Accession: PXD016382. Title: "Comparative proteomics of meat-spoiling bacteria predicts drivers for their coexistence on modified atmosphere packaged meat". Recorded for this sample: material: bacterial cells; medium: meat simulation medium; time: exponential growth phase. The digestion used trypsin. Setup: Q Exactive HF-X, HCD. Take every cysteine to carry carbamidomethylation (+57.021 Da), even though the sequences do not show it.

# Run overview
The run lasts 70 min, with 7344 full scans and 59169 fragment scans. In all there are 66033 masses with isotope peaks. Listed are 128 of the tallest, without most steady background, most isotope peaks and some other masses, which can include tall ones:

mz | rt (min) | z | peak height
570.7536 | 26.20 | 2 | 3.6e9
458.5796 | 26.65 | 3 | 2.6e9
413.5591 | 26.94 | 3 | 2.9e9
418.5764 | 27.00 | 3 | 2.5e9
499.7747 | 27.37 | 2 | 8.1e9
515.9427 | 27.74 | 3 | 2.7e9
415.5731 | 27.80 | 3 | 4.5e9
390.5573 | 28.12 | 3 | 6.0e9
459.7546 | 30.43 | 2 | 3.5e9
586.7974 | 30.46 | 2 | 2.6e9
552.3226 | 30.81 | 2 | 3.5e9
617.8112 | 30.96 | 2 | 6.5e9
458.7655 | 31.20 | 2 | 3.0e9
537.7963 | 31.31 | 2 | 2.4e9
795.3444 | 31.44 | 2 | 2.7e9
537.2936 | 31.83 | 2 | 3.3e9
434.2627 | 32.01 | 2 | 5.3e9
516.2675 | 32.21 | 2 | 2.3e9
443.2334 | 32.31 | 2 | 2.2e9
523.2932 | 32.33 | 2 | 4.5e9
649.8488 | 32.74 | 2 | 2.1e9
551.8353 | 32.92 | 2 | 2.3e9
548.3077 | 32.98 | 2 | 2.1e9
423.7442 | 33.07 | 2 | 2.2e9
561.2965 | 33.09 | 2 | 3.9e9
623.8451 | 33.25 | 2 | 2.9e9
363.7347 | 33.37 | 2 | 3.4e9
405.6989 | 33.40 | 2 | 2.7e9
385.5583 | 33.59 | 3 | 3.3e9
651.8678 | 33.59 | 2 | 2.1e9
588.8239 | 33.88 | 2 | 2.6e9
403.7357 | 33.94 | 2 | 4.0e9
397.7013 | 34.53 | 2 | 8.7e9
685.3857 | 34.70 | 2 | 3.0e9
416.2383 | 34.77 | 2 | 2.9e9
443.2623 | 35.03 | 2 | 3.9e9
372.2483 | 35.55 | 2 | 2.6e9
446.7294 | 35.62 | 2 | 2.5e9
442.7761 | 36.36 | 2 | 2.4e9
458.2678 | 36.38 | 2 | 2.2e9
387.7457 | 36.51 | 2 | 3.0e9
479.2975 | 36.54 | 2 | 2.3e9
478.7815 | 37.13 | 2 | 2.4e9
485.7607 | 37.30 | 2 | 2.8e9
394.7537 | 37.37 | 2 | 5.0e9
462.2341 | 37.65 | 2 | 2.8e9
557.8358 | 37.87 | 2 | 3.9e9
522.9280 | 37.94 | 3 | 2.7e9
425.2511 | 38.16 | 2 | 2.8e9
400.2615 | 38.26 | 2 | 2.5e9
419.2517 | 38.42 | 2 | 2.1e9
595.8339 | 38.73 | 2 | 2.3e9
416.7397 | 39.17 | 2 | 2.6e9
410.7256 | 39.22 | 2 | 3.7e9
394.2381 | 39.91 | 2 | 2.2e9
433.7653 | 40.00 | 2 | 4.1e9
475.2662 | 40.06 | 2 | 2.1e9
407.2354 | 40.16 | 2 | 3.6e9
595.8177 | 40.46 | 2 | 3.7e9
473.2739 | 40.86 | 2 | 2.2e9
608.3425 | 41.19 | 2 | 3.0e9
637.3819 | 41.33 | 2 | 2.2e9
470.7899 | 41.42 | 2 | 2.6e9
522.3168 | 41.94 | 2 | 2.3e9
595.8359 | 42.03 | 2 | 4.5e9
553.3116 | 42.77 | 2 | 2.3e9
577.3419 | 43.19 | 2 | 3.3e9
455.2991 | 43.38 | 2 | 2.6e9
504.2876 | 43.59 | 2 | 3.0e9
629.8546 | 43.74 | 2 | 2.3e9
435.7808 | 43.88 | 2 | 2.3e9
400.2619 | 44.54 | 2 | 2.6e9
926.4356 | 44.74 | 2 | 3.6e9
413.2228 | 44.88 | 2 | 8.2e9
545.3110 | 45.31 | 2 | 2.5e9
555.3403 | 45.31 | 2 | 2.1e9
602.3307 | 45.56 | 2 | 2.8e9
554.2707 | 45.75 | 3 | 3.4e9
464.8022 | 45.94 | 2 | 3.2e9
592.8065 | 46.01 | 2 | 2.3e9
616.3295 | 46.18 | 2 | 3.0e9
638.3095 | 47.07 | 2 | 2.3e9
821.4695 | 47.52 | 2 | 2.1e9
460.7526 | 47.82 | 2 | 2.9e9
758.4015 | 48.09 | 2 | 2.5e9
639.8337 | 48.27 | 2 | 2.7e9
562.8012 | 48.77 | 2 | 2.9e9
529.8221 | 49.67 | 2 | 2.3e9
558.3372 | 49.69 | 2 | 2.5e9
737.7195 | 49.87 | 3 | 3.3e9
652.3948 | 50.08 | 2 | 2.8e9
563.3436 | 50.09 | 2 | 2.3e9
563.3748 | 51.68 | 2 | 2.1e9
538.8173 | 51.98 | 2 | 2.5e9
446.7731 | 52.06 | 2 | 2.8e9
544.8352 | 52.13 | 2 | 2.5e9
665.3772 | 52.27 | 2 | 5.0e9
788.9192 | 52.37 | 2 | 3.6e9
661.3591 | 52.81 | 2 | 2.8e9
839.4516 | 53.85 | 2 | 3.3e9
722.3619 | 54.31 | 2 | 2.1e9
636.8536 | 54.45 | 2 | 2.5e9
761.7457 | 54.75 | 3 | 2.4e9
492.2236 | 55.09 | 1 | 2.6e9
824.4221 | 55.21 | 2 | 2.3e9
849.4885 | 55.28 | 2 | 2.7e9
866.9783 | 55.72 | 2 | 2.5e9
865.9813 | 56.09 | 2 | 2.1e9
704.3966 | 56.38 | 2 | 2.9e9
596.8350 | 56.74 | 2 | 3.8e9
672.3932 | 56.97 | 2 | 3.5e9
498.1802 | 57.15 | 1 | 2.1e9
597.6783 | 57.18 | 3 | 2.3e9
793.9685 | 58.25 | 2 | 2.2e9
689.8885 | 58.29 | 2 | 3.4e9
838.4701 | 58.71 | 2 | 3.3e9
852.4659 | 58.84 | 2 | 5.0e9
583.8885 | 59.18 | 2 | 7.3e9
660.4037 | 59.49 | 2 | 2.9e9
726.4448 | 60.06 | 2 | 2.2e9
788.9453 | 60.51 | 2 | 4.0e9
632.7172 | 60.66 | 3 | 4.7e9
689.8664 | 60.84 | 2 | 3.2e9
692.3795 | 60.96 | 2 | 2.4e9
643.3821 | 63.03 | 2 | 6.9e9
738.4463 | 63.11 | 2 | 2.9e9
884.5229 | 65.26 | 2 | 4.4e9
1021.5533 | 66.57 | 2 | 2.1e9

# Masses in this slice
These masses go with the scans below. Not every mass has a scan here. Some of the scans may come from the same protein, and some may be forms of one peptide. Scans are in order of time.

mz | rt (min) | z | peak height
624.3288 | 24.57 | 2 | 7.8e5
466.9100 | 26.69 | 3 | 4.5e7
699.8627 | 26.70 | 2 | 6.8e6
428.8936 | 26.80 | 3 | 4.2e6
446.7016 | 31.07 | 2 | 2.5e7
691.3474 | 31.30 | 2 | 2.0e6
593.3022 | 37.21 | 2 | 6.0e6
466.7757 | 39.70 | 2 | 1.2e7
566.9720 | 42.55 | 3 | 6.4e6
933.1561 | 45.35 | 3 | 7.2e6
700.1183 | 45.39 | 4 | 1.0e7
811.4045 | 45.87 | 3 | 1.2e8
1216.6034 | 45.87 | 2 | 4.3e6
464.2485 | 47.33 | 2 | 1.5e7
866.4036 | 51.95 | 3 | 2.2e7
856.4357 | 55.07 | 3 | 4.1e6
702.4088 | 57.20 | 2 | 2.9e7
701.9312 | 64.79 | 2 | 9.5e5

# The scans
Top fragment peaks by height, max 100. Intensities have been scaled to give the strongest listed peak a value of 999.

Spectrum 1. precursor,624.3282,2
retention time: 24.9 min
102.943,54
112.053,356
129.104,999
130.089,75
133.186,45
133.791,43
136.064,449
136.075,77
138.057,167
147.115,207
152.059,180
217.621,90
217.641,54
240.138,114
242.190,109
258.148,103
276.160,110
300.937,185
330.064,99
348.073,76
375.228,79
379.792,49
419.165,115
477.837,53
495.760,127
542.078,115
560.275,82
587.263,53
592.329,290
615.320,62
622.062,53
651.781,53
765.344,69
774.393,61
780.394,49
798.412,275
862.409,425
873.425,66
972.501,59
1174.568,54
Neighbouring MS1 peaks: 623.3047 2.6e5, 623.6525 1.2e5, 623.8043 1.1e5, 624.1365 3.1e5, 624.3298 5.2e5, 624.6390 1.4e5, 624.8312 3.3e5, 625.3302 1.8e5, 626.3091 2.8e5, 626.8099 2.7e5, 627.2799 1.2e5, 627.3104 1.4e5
Identified fragments: nothing assigned
Candidate: not identified

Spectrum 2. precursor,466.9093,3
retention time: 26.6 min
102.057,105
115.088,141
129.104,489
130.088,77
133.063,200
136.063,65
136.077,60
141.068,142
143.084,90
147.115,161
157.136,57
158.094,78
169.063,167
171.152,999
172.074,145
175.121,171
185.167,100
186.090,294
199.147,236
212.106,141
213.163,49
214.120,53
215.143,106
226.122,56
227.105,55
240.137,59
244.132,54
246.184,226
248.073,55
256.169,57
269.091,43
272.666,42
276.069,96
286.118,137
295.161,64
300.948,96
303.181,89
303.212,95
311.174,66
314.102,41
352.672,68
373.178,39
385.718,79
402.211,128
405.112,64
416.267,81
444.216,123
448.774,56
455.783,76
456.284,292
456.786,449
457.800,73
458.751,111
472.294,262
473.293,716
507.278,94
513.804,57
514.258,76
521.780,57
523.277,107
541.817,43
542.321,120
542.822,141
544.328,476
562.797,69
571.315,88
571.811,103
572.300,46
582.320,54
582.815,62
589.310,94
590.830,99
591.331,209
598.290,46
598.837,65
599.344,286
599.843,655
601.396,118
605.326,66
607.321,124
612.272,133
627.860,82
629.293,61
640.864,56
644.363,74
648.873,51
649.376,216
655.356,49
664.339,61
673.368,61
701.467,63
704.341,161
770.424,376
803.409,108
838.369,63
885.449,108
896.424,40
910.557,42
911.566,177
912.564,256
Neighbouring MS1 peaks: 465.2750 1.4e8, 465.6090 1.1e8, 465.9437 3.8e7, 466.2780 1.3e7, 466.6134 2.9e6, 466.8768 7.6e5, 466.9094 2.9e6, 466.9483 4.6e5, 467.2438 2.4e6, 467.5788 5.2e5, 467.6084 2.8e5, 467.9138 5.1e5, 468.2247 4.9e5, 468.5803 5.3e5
Identified fragments: 102.057 = Imm-E, 158.094 = a2, 169.063 = b2-NH3, 175.121 = y1, 186.090 = b2, 272.666 = y5++, 303.181 = y2, 373.178 = EKD internal, 385.718 = y7++, 416.267 = y3, 444.216 = AEKD internal, 473.293 = y4, 507.278 = y9++, 514.258 = b5, 544.328 = y5, 562.797 = y10-H2O++, 571.811 = y10++, 607.321 = y11++, 612.272 = b6-NH3, 629.293 = b6, 655.356 = y6-H2O, 664.339 = y12++, 673.368 = y6, 770.424 = y7, 838.369 = b8-NH3, 885.449 = y8
Candidate: ANAEKDPEAGLQR
Match probability: 0.99
Also possible: none

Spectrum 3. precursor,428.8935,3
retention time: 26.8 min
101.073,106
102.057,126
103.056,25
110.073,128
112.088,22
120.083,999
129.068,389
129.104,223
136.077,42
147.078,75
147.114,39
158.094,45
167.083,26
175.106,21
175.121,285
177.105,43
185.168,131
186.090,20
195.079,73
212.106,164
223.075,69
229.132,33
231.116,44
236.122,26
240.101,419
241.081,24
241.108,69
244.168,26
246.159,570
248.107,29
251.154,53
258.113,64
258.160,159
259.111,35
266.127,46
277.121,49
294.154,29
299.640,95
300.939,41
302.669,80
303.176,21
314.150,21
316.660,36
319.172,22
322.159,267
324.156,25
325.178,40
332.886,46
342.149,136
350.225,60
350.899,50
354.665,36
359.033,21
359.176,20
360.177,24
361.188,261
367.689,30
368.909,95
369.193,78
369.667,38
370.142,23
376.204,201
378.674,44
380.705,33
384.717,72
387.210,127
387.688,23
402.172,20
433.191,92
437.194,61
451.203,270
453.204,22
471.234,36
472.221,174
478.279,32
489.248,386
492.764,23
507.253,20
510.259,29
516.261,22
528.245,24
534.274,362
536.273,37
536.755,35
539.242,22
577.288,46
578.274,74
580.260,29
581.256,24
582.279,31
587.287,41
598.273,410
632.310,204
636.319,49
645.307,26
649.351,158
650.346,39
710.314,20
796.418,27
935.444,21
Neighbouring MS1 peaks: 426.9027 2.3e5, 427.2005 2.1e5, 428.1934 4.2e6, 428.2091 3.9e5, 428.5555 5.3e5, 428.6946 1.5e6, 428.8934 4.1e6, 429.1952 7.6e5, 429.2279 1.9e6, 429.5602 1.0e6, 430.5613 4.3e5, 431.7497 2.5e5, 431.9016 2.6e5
Identified fragments: 101.073 = Imm-Q, 110.073 = Imm-H, 112.088 = Imm-R-NH3, 120.083 = Imm-F, 158.094 = y1-NH3, 175.121 = y1, 185.168 = a2, 229.132 = y2-NH3, 236.122 = y4-H2O++, 246.159 = y2, 325.178 = b6++, 350.225 = b3, 361.188 = y3, 437.194 = HQNG internal, 471.234 = y4-H2O, 472.221 = y4-NH3, 478.279 = b4, 489.248 = y4, 528.245 = y9-NH3++, 536.755 = y9++, 636.319 = y5, 649.351 = b6, 796.418 = b7, 935.444 = y8
Candidate: VIHQNGFQDAR
Match probability: 0.99
Also possible: none

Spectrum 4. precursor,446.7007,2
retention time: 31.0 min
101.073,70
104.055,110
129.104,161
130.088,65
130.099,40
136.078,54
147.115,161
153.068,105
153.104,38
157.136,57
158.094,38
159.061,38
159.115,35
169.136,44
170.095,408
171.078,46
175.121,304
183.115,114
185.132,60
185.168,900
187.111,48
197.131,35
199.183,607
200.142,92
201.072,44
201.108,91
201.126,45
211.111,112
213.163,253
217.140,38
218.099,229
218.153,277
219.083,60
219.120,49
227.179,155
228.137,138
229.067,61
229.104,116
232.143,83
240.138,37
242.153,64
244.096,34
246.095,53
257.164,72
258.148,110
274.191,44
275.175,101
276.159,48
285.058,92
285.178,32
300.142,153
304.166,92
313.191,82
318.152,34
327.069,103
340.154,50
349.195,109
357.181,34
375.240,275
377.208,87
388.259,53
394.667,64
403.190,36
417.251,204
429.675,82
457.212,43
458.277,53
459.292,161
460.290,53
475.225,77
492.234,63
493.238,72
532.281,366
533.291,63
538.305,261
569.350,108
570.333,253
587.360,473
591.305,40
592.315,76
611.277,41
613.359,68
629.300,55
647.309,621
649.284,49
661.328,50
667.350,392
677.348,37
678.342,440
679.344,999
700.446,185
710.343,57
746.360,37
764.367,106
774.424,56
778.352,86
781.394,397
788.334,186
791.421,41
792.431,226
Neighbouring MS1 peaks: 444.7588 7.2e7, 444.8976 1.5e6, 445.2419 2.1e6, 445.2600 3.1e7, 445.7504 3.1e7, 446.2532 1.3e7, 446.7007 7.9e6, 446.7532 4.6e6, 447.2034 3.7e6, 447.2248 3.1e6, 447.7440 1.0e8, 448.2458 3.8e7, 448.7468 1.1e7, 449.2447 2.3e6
Identified fragments: 104.055 = Imm-M, 158.094 = y1-NH3, 175.121 = y1, 218.099 = a2, 229.067 = b2-NH3, 246.095 = b2, 304.166 = y2, 417.251 = y3, 532.281 = y4, 629.300 = y5-H2O, 647.309 = y5, 778.352 = y6
Candidate: NMDDLER
Match probability: 0.99
Also possible: none
Probable co-eluting peptide: VLSVDTEK (2+, m/z 445.75): 147.115 = y1, 213.163 = b2, 276.159 = y2, 377.208 = y3, 492.234 = y4, 591.305 = y5, 678.342 = y6, 791.421 = y7

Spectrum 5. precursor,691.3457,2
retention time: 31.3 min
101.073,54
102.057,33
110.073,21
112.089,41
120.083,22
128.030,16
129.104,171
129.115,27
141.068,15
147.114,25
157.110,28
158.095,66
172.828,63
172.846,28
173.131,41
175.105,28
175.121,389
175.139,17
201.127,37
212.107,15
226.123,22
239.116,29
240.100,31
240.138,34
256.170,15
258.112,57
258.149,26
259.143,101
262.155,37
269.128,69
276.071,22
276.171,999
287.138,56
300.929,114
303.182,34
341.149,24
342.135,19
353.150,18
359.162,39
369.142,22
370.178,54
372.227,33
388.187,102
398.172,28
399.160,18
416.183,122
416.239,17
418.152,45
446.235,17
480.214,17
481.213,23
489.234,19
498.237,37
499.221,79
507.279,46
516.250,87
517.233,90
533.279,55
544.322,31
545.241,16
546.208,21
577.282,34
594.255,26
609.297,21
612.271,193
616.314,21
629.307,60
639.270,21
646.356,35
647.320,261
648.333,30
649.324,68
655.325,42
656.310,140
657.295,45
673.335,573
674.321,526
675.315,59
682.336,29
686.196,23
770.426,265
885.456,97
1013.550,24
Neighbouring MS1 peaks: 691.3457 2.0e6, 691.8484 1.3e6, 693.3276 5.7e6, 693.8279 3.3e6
Compared with scan 2, this peptide measures about 17.03 Da lighter. The peaks in common include that scan's y1, y2, y5, y7, y8 and y9++. Shifted by that mass: that scan's b6 to 612.271.
Identified fragments: 101.073 = Imm-Q, 102.057 = Imm-E, 112.089 = Imm-R-NH3, 129.115 = Imm-R, 141.068 = a2, 157.110 = y1-H2O, 158.095 = y1-NH3, 175.121 = y1, 212.107 = a3, 240.100 = b3, 258.112 = EAG internal, 303.182 = y2, 341.149 = a4, 342.135 = DPE internal, 369.142 = b4, 480.214 = b5-NH3, 507.279 = y9++, 544.322 = y5, 594.255 = b6-H2O, 612.271 = b6, 647.320 = y12-NH3++, 682.336 = prec-H2O++, 770.426 = y7, 885.456 = y8, 1013.550 = y9
Candidate: AN[-17.0265]AEKDPEAGLQR
Match probability: 0.55
Also possible: none

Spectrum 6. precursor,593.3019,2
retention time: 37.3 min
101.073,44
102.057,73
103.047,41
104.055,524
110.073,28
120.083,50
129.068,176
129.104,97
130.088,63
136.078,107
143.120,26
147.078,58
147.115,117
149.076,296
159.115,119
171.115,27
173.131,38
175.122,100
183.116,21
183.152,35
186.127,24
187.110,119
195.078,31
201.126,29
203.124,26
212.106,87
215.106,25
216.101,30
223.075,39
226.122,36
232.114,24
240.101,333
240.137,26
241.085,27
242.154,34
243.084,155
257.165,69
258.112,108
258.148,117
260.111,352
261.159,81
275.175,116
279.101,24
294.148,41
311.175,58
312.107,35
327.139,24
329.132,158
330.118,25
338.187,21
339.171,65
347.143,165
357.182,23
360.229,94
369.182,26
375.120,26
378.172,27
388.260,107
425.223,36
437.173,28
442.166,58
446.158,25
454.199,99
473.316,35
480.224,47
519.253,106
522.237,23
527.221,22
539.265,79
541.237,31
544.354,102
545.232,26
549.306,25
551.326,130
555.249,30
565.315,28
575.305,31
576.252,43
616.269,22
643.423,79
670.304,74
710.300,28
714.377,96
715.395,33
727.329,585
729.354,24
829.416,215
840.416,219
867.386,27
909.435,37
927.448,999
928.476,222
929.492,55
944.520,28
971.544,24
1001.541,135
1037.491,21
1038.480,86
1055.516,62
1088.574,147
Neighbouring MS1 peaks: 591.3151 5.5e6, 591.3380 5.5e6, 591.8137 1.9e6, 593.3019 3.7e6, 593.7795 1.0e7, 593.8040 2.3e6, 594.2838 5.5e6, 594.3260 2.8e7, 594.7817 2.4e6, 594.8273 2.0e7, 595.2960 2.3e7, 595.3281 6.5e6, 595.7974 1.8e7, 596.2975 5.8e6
Identified fragments: 101.073 = Imm-Q, 102.057 = a1, 129.104 = y1-H2O, 130.088 = y1-NH3, 136.078 = Imm-Y, 147.115 = y1, 240.101 = b2-H2O, 241.085 = b2-NH3, 257.165 = y2-H2O, 258.112 = b2, 258.148 = y2-NH3, 275.175 = y2, 339.171 = b3-H2O, 357.182 = b3, 378.172 = VDY internal, 388.260 = y3, 442.166 = DYY internal, 454.199 = b4-H2O, 541.237 = VDYY internal, 551.326 = y4, 555.249 = DYYI internal, 829.416 = y6
Candidate: EQVDYYIQK
Match probability: 0.99
Also possible: none

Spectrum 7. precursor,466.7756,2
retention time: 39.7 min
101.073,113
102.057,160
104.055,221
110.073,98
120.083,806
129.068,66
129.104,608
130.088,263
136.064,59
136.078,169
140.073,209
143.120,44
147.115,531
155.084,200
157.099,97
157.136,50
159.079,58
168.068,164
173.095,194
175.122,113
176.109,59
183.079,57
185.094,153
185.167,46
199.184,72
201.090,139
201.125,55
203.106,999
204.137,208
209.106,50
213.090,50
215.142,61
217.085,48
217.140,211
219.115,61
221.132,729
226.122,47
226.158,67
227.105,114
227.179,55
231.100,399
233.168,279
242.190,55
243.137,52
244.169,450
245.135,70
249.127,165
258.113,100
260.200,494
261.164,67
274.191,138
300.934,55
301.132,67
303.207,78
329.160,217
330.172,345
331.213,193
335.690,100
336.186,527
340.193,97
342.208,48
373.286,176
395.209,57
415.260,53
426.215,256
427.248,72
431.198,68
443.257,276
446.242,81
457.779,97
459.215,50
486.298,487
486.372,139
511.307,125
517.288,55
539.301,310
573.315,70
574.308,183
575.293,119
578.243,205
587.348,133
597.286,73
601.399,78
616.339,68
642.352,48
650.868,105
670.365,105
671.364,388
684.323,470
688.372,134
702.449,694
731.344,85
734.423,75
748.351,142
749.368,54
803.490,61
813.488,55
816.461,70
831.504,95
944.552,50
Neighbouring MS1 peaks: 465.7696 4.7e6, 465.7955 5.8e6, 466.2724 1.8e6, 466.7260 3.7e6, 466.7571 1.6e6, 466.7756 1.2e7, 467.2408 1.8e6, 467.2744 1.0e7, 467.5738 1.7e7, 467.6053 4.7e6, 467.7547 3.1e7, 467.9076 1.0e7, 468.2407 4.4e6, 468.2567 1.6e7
Identified fragments: 102.057 = Imm-E, 129.104 = y1-H2O, 130.088 = y1-NH3, 147.115 = y1, 203.106 = a2, 213.090 = b2-H2O, 231.100 = b2, 242.190 = y2-H2O, 260.200 = y2, 330.172 = TDI internal, 342.208 = DII internal, 373.286 = y3, 443.257 = TDII internal, 459.215 = ETDI internal, 486.372 = y4, 601.399 = y5, 702.449 = y6, 813.488 = y7-H2O
Candidate: TETDIIIK
Match probability: 0.99
Also possible: none

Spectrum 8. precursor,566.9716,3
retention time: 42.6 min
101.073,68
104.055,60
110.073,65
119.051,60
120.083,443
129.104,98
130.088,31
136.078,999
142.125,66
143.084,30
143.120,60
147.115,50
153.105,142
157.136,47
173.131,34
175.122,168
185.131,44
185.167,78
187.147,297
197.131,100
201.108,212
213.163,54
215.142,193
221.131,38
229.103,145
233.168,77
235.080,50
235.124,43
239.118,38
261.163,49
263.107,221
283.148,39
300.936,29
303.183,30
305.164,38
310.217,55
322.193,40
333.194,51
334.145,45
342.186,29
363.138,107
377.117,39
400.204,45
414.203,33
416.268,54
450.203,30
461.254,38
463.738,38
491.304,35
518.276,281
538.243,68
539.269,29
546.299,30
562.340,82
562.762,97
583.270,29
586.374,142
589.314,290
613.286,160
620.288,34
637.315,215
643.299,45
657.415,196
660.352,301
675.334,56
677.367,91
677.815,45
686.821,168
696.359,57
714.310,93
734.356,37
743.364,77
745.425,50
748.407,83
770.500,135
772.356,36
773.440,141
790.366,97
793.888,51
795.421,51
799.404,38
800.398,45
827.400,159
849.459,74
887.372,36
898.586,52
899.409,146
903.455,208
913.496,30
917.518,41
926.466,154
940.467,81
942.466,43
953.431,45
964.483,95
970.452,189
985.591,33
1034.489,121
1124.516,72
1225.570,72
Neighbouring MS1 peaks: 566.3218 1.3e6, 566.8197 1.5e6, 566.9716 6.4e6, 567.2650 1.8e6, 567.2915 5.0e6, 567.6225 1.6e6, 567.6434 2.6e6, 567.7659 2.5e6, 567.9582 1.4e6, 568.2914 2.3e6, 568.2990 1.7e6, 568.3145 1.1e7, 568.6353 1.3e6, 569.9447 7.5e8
Identified fragments: 101.073 = Imm-Q, 104.055 = Imm-M, 110.073 = Imm-H, 136.078 = Imm-Y, 175.122 = y1, 201.108 = a2, 229.103 = b2, 333.194 = y3, 414.203 = b7++, 461.254 = y4, 463.738 = b8++, 518.276 = y5, 583.270 = PNHYA internal, 589.314 = y6, 660.352 = y7, 696.359 = PNHYAI internal, 714.310 = b6, 773.440 = y8, 799.404 = a7, 827.400 = b7, 926.466 = b8, 985.591 = y10
Candidate: MPNHYAIVLAAGQGTR
Match probability: 0.99
Also possible: none

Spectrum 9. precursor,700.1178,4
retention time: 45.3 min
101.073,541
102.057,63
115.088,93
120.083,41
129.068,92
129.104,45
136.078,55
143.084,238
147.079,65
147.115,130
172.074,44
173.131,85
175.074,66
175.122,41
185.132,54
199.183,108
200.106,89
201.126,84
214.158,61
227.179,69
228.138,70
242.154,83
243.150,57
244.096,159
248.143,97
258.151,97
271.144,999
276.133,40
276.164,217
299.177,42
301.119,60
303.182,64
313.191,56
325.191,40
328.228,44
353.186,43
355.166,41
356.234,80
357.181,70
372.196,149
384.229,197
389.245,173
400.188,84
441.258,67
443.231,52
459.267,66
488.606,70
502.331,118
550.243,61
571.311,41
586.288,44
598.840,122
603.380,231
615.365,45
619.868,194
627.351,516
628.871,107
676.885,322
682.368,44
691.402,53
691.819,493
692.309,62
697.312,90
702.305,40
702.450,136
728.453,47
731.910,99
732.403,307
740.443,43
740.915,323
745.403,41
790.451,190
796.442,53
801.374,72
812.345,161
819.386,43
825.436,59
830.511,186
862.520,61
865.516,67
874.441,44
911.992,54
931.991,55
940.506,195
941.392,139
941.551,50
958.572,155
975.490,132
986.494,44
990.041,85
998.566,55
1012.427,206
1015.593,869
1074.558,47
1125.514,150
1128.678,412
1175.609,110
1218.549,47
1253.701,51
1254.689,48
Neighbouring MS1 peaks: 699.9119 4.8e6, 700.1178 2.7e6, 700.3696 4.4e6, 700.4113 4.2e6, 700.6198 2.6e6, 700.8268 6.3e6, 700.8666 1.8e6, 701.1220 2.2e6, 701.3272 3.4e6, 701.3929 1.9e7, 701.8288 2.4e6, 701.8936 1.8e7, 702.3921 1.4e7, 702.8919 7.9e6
Identified fragments: 101.073 = Imm-Q, 102.057 = Imm-E, 129.104 = y1-H2O, 136.078 = Imm-Y, 147.079 = a2, 147.115 = y1, 175.074 = b2, 244.096 = b3-H2O, 301.119 = GNE internal, 357.181 = b4-H2O, 400.188 = VGNE internal, 459.267 = y4, 598.840 = y10++, 615.365 = y5, 627.351 = y11++, 676.885 = y12++, 702.305 = b7-H2O, 728.453 = y6, 731.910 = y13-H2O++, 732.403 = y13-NH3++, 740.915 = y13++, 790.451 = y14++, 801.374 = b8-H2O, 819.386 = b8, 865.516 = y7, 911.992 = y16++, 931.991 = y17-NH3++, 940.506 = y17++, 990.041 = y18++, 1253.701 = y11
Candidate: SSSIEESVVGNEVQVGPYAHLRPQSK
Match probability: 0.99
Also possible: none
Probable co-eluting peptide: AAQLGQQVTLIEK (2+, m/z 699.91): 143.084 = b2, 271.144 = b3, 384.229 = b4, 389.245 = y3, 502.331 = y4, 603.380 = y5, 702.450 = y6, 796.442 = b8, 830.511 = y7, 958.572 = y8, 1015.593 = y9, 1128.678 = y10

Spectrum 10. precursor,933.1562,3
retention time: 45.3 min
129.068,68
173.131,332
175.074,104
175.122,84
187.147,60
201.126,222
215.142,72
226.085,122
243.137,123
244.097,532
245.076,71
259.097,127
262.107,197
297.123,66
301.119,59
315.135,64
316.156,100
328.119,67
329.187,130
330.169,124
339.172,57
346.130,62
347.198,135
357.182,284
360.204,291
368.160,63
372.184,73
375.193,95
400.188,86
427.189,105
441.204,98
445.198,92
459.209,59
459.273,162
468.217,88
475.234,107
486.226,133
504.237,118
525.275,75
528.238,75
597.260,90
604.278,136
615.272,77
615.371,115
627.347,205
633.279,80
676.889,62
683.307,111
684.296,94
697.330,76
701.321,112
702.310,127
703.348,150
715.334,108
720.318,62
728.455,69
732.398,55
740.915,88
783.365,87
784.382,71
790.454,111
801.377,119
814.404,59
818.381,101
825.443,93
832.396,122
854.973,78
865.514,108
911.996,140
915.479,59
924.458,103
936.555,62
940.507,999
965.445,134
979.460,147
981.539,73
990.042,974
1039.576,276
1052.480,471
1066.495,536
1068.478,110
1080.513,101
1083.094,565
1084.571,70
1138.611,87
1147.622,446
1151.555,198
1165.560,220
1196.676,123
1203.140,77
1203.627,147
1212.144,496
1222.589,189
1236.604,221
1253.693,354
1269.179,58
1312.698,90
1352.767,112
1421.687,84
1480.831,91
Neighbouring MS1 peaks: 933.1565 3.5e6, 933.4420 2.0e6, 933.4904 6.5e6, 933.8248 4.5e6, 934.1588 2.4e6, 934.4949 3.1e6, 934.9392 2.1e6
Same neutral mass as scan 9, at another charge and at about the same time. The peaks in common include scan 9's y11, y11++, y12++, y13++, y14++, y16++, y17++ and y18++.
Identified fragments: 173.131 = SI-CO internal, 175.074 = b2, 201.126 = SI internal, 215.142 = IE-CO internal, 243.137 = IE internal, 244.097 = b3-H2O, 259.097 = EE internal, 262.107 = b3, 301.119 = GNE internal, 316.156 = ESV internal, 328.119 = EES-H2O internal, 330.169 = SIE internal, 346.130 = EES internal, 347.198 = a4, 357.182 = b4-H2O, 372.184 = IEE internal, 375.193 = b4, 400.188 = VGNE internal, 445.198 = EESV internal, 486.226 = b5-H2O, 504.237 = b5, 615.272 = b6-H2O, 615.371 = y5, 627.347 = y11++, 633.279 = b6, 676.889 = y12++, 702.310 = b7-H2O, 720.318 = b7, 728.455 = y6, 732.398 = y13-NH3++, 740.915 = y13++, 790.454 = y14++, 801.377 = b8-H2O, 854.973 = y15++, 865.514 = y7, 911.996 = y16++, 936.555 = y8, 940.507 = y17++, 990.042 = y18++, 1039.576 = y19++, 1083.094 = y20++, 1138.611 = y21-H2O++, 1147.622 = y21++, 1196.676 = y10, 1203.140 = y22-H2O++, 1203.627 = y22-NH3++, 1212.144 = y22++, 1253.693 = y11, 1352.767 = y12, 1480.831 = y13
Candidate: SSSIEESVVGNEVQVGPYAHLRPQSK
Match probability: 0.99
Also possible: none

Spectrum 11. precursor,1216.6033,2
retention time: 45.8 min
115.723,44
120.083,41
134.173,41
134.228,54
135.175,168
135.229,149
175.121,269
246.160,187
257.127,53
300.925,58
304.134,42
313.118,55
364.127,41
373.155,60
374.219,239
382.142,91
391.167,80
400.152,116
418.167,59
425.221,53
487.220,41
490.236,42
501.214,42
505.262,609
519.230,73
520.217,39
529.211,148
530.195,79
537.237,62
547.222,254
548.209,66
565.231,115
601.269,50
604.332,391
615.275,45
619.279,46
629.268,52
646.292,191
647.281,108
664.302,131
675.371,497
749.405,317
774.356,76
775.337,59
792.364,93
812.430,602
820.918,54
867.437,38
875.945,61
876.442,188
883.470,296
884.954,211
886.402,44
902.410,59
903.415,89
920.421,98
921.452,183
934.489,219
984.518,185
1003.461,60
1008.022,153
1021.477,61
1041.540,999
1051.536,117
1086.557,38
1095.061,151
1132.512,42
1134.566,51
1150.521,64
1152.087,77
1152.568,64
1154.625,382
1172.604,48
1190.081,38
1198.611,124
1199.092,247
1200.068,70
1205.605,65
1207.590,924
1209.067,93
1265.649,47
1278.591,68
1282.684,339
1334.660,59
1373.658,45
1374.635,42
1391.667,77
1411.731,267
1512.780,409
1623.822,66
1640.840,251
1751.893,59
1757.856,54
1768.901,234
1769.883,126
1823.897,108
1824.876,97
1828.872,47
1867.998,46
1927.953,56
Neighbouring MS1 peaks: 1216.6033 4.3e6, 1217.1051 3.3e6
Identified fragments: 120.083 = Imm-F, 175.121 = y1, 246.160 = y2, 257.127 = QQ internal, 313.118 = b3-H2O, 374.219 = y3, 400.152 = b4-H2O, 418.167 = b4, 487.220 = QQTE internal, 505.262 = y4, 537.237 = a5, 547.222 = b5-H2O, 548.209 = b5-NH3, 565.231 = b5, 604.332 = y5, 646.292 = b6-H2O, 647.281 = b6-NH3, 664.302 = b6, 675.371 = y6, 774.356 = b7-H2O, 775.337 = b7-NH3, 792.364 = b7, 812.430 = y7, 820.918 = y15++, 875.945 = y16-H2O++, 876.442 = y16-NH3++, 883.470 = y8, 884.954 = y16++, 902.410 = b8-H2O, 920.421 = b8, 934.489 = y17++, 984.518 = y9, 1003.461 = b9-H2O, 1008.022 = y18++, 1021.477 = b9, 1041.540 = y10, 1051.536 = y19++, 1095.061 = y20++, 1132.512 = b10-H2O, 1150.521 = b10, 1152.087 = y21++, 1154.625 = y11, 1207.590 = prec-H2O++, 1265.649 = y12-NH3, 1282.684 = y12, 1373.658 = b12-H2O, 1374.635 = b12-NH3, 1391.667 = b12, 1411.731 = y13, 1512.780 = y14, 1623.822 = y15-NH3, 1640.840 = y15, 1768.901 = y16, 1828.872 = b17, 1927.953 = b18
Candidate: ENSSFVQQTEQLGTAHAVMQAR
Match probability: 0.99
Also possible: none

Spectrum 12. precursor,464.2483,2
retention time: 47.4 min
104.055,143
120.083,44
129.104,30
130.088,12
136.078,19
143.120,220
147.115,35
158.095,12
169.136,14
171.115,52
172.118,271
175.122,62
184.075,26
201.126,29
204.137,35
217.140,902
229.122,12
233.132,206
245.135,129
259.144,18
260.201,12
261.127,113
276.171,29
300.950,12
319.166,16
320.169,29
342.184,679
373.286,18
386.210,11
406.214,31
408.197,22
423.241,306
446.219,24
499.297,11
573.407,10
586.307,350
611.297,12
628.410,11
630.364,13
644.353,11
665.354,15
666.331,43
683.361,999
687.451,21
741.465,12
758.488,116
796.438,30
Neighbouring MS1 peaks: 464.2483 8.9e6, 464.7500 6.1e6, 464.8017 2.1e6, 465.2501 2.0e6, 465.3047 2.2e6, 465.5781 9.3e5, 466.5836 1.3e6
Identified fragments: 104.055 = Imm-M, 120.083 = Imm-F, 136.078 = Imm-Y, 158.095 = y1-NH3, 175.122 = y1, 217.140 = a2, 233.132 = PY-CO internal, 245.135 = b2, 259.144 = y2-NH3, 261.127 = PY internal, 276.171 = y2, 406.214 = y3-NH3, 408.197 = PYF internal, 423.241 = y3, 586.307 = y4, 665.354 = y5-H2O, 666.331 = y5-NH3, 683.361 = y5
Candidate: MLPYFTR
Match probability: 0.99
Also possible: none

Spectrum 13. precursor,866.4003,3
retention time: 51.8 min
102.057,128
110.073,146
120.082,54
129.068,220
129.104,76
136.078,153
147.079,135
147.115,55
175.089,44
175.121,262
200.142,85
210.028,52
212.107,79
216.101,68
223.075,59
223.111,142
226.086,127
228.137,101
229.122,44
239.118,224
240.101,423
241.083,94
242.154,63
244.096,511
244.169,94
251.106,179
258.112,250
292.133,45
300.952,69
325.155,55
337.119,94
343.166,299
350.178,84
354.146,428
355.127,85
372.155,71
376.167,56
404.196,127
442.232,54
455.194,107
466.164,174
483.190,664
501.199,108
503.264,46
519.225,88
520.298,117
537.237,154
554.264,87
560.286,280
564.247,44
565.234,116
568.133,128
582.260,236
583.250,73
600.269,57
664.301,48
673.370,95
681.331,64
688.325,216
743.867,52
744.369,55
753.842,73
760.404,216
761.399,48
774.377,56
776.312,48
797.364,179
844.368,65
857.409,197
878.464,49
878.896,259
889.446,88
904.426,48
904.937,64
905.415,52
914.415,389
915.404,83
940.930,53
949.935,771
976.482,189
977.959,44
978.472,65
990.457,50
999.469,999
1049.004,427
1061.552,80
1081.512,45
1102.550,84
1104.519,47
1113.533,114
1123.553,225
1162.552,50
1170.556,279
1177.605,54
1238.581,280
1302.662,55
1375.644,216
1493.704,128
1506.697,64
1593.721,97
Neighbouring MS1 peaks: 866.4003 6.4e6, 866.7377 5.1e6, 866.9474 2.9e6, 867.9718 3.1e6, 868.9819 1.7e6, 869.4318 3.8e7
Identified fragments: 102.057 = a1, 110.073 = Imm-H, 120.082 = Imm-F, 136.078 = Imm-Y, 175.121 = y1, 216.101 = NE-CO internal, 223.111 = YS-CO internal, 226.086 = NE-H2O internal, 229.122 = EV internal, 240.101 = b2-H2O, 241.083 = b2-NH3, 242.154 = VAA internal, 244.096 = NE internal, 251.106 = YS internal, 258.112 = b2, 325.155 = NEV-H2O internal, 343.166 = NEV internal, 354.146 = b3-H2O, 355.127 = b3-NH3, 372.155 = b3, 404.196 = y3, 483.190 = b4-H2O, 501.199 = b4, 503.264 = y4, 560.286 = y5, 582.260 = b5-H2O, 583.250 = b5-NH3, 600.269 = b5, 673.370 = y6, 681.331 = b6-H2O, 688.325 = y12++, 753.842 = y13++, 760.404 = y7, 797.364 = y14++, 878.896 = y15++, 889.446 = y8, 905.415 = y16-H2O++, 914.415 = y16++, 940.930 = y17-H2O++, 949.935 = y17++, 976.482 = y9, 990.457 = y18-H2O++, 999.469 = y18++, 1049.004 = y19++, 1104.519 = y20-H2O++, 1113.533 = y20++, 1123.553 = y10, 1170.556 = y21++, 1238.581 = y11, 1375.644 = y12, 1506.697 = y13, 1593.721 = y14
Candidate: EQNEVVAAYSMHDFSESLGVNDR
Match probability: 0.99
Also possible: none

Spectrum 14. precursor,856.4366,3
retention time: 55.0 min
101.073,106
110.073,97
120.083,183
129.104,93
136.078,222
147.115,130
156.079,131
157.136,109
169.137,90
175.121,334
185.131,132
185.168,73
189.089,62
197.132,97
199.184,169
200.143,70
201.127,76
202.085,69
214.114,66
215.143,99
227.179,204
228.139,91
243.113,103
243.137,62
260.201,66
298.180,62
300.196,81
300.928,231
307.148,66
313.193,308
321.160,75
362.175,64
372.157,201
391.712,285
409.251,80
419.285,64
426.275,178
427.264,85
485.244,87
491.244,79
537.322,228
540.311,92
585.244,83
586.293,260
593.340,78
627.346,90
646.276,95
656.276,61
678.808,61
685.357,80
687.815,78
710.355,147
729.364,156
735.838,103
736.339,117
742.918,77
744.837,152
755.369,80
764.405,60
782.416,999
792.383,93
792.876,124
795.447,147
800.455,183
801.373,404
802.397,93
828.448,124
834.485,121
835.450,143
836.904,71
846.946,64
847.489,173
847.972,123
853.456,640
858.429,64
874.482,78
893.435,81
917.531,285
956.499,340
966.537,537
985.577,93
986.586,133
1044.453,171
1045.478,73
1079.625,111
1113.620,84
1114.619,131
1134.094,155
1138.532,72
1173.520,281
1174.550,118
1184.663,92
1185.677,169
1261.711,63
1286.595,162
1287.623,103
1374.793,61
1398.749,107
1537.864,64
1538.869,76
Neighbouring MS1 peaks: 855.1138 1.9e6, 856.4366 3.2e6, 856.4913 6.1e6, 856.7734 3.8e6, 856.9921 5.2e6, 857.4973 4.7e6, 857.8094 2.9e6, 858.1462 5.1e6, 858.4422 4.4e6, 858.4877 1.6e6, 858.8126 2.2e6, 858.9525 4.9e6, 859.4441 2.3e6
Identified fragments: 110.073 = Imm-H, 120.083 = Imm-F, 156.079 = y1, 189.089 = b2, 243.113 = y2, 298.180 = PVT internal, 372.157 = y3, 391.712 = y7++, 485.244 = y4, 540.311 = y10++, 586.293 = y5, 627.346 = PVTIES internal, 678.808 = b13-H2O++, 685.357 = y6, 687.815 = b13++, 710.355 = b7, 735.838 = b14-H2O++, 736.339 = b14-NH3++, 744.837 = b14++, 764.405 = y7-H2O, 782.416 = y7, 792.383 = b15-H2O++, 792.876 = b15-NH3++, 801.373 = b15++, 835.450 = y8-H2O, 846.946 = y16-H2O++, 853.456 = y8, 893.435 = b17++, 956.499 = b9, 966.537 = y9, 1079.625 = y10
Candidate: TSIGDHVFVGCNSNLLAPVTIESH
Match probability: 0.99
Also possible: none

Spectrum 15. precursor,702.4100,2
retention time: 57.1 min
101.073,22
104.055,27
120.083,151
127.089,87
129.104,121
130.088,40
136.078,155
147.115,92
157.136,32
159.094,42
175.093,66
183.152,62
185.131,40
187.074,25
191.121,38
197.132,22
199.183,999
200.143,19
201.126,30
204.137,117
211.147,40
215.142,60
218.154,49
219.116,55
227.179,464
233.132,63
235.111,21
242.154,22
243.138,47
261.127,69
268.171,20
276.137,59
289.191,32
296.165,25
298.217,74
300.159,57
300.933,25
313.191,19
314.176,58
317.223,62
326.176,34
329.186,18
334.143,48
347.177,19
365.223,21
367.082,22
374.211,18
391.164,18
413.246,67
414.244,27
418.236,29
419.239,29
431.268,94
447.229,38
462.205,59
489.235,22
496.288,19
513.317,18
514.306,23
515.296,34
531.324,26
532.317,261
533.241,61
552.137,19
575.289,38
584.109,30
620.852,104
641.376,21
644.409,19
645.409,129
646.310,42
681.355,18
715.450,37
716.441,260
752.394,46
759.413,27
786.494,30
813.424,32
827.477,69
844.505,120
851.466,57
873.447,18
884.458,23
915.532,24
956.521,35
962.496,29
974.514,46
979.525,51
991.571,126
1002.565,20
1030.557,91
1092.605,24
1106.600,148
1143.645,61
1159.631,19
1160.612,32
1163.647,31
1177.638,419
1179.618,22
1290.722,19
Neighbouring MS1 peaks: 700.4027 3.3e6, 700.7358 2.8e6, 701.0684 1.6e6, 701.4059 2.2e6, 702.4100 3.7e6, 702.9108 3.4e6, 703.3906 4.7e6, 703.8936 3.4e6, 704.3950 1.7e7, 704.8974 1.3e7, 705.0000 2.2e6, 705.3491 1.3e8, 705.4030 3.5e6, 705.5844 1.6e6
Identified fragments: 101.073 = Imm-Q, 120.083 = Imm-F, 129.104 = y1-H2O, 130.088 = y1-NH3, 147.115 = y1, 157.136 = IA-CO internal, 185.131 = IA internal, 187.074 = AD internal, 197.132 = IT-H2O internal, 199.183 = a2, 204.137 = y2, 215.142 = IT internal, 227.179 = b2, 276.137 = FQ internal, 298.217 = b3, 300.159 = IAD internal, 313.191 = QAI internal, 317.223 = y3, 329.186 = ITN internal, 334.143 = ADF internal, 347.177 = FQA internal, 391.164 = DFQ internal, 413.246 = b4, 414.244 = y4-NH3, 431.268 = y4, 447.229 = IADF internal, 462.205 = ADFQ internal, 496.288 = y9++, 514.306 = y5-H2O, 532.317 = y5, 645.409 = y6, 716.441 = y7, 759.413 = b7, 827.477 = y8-NH3, 844.505 = y8, 956.521 = b9-NH3, 991.571 = y9, 1106.600 = y10, 1159.631 = y11-H2O, 1160.612 = y11-NH3, 1177.638 = y11, 1290.722 = y12
Candidate: LIADFQAITNLGK
Match probability: 0.99
Also possible: none
Probable co-eluting peptide: ELAIQVAEELYK (2+, m/z 703.39): 243.138 = b2, 314.176 = b3, 681.355 = y5, 752.394 = y6, 851.466 = y7, 979.525 = y8, 1092.605 = y9, 1163.647 = y10

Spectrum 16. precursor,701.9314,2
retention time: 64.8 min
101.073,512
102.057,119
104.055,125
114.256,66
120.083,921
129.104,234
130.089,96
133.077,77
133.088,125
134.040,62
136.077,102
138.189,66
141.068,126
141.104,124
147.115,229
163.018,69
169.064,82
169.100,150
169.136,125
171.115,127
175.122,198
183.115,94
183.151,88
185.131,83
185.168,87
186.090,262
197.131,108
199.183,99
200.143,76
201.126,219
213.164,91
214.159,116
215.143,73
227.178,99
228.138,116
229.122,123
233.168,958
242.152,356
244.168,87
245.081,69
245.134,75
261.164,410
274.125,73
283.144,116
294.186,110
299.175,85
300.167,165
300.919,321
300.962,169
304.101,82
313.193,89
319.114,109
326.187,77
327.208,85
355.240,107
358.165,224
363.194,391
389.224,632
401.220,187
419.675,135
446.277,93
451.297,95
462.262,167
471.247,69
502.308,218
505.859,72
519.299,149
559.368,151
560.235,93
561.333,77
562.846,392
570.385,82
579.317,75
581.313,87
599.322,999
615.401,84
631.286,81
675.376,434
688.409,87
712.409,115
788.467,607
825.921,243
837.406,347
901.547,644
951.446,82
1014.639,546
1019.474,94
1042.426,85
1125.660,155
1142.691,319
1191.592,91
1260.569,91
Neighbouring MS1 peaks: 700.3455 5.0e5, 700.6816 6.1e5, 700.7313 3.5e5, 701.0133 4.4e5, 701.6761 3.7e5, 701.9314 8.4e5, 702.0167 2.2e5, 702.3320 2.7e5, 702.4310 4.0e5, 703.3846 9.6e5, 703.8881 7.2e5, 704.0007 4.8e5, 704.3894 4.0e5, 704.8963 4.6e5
Identified fragments: 101.073 = Imm-Q, 102.057 = Imm-E, 120.083 = Imm-F, 129.104 = y1-H2O, 130.089 = y1-NH3, 147.115 = y1, 233.168 = a2, 261.164 = b2, 313.193 = NVV internal, 327.208 = LNV internal, 355.240 = LQL internal, 363.194 = y3, 389.224 = b3, 462.262 = y4, 502.308 = b4, 561.333 = y5, 562.846 = y10-H2O++, 615.401 = b5, 675.376 = y6, 788.467 = y7, 901.547 = y8, 1014.639 = y9, 1125.660 = y10-NH3, 1142.691 = y10
Candidate: FLQLLLNVVSEK
Match probability: 0.99
Also possible: none

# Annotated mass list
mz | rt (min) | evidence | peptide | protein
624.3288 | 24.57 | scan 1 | unlabelled | -
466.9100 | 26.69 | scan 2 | ANAEKDPEAGLQR | Divergent PAP2 family protein (A0A1D2L1H4)
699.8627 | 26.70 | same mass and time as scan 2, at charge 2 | ANAEKDPEAGLQR | Divergent PAP2 family protein (A0A1D2L1H4)
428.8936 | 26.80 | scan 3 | VIHQNGFQDAR | Crp/Fnr family transcriptional regulator (A0A1D2L2V5)
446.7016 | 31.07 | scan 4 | NMDDLER | UPF0266 membrane protein BTBSAS_40053 (A0A2X0QL07)
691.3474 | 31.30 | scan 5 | AN[-17.0265]AEKDPEAGLQR (uncertain) | Divergent PAP2 family protein (A0A1D2L1H4), if the peptide is right
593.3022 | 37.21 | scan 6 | EQVDYYIQK | Crp/Fnr family transcriptional regulator (A0A1D2L2V5)
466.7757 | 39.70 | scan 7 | TETDIIIK | Crp/Fnr family transcriptional regulator (A0A1D2L2V5)
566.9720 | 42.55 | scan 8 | MPNHYAIVLAAGQGTR | glmU
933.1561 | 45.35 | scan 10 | SSSIEESVVGNEVQVGPYAHLRPQSK | glmU
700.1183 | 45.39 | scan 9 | SSSIEESVVGNEVQVGPYAHLRPQSK | glmU
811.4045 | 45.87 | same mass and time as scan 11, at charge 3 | ENSSFVQQTEQLGTAHAVMQAR | glmU
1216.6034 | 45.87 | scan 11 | ENSSFVQQTEQLGTAHAVMQAR | glmU
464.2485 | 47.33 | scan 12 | MLPYFTR | UPF0266 membrane protein BTBSAS_40053 (A0A2X0QL07)
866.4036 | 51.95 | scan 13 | EQNEVVAAYSMHDFSESLGVNDR | glmU
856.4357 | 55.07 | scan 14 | TSIGDHVFVGCNSNLLAPVTIESH | glmU
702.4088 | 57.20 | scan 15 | LIADFQAITNLGK | Divergent PAP2 family protein (A0A1D2L1H4)
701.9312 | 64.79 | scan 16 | FLQLLLNVVSEK | Crp/Fnr family transcriptional regulator (A0A1D2L2V5)

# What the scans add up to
- Scans 2 and 15: 2 peptides of Divergent PAP2 family protein (BTBSAS_220013, A0A1D2L1H4). These scans cover residues 102-127 of its 159 residues. Scan 5 may belong here too.
- Scans 3, 6, 7 and 16: 4 peptides of Crp/Fnr family transcriptional regulator (CNY62_03415, A0A1D2L2V5). These scans cover residues 20-28, 125-147 and 218-225 of its 239 residues.
- Scans 4 and 12: 2 peptides of UPF0266 membrane protein BTBSAS_40053 (BTBSAS_40053, A0A2X0QL07). These scans cover residues 137-150 of its 151 residues.
- Scans 8, 9, 10, 11, 13 and 14: 5 peptides of Bifunctional protein GlmU (glmU, A0A1D2LGS4). These scans cover residues 1-16, 66-87, 208-230, 312-337 and 395-418 of its 458 residues.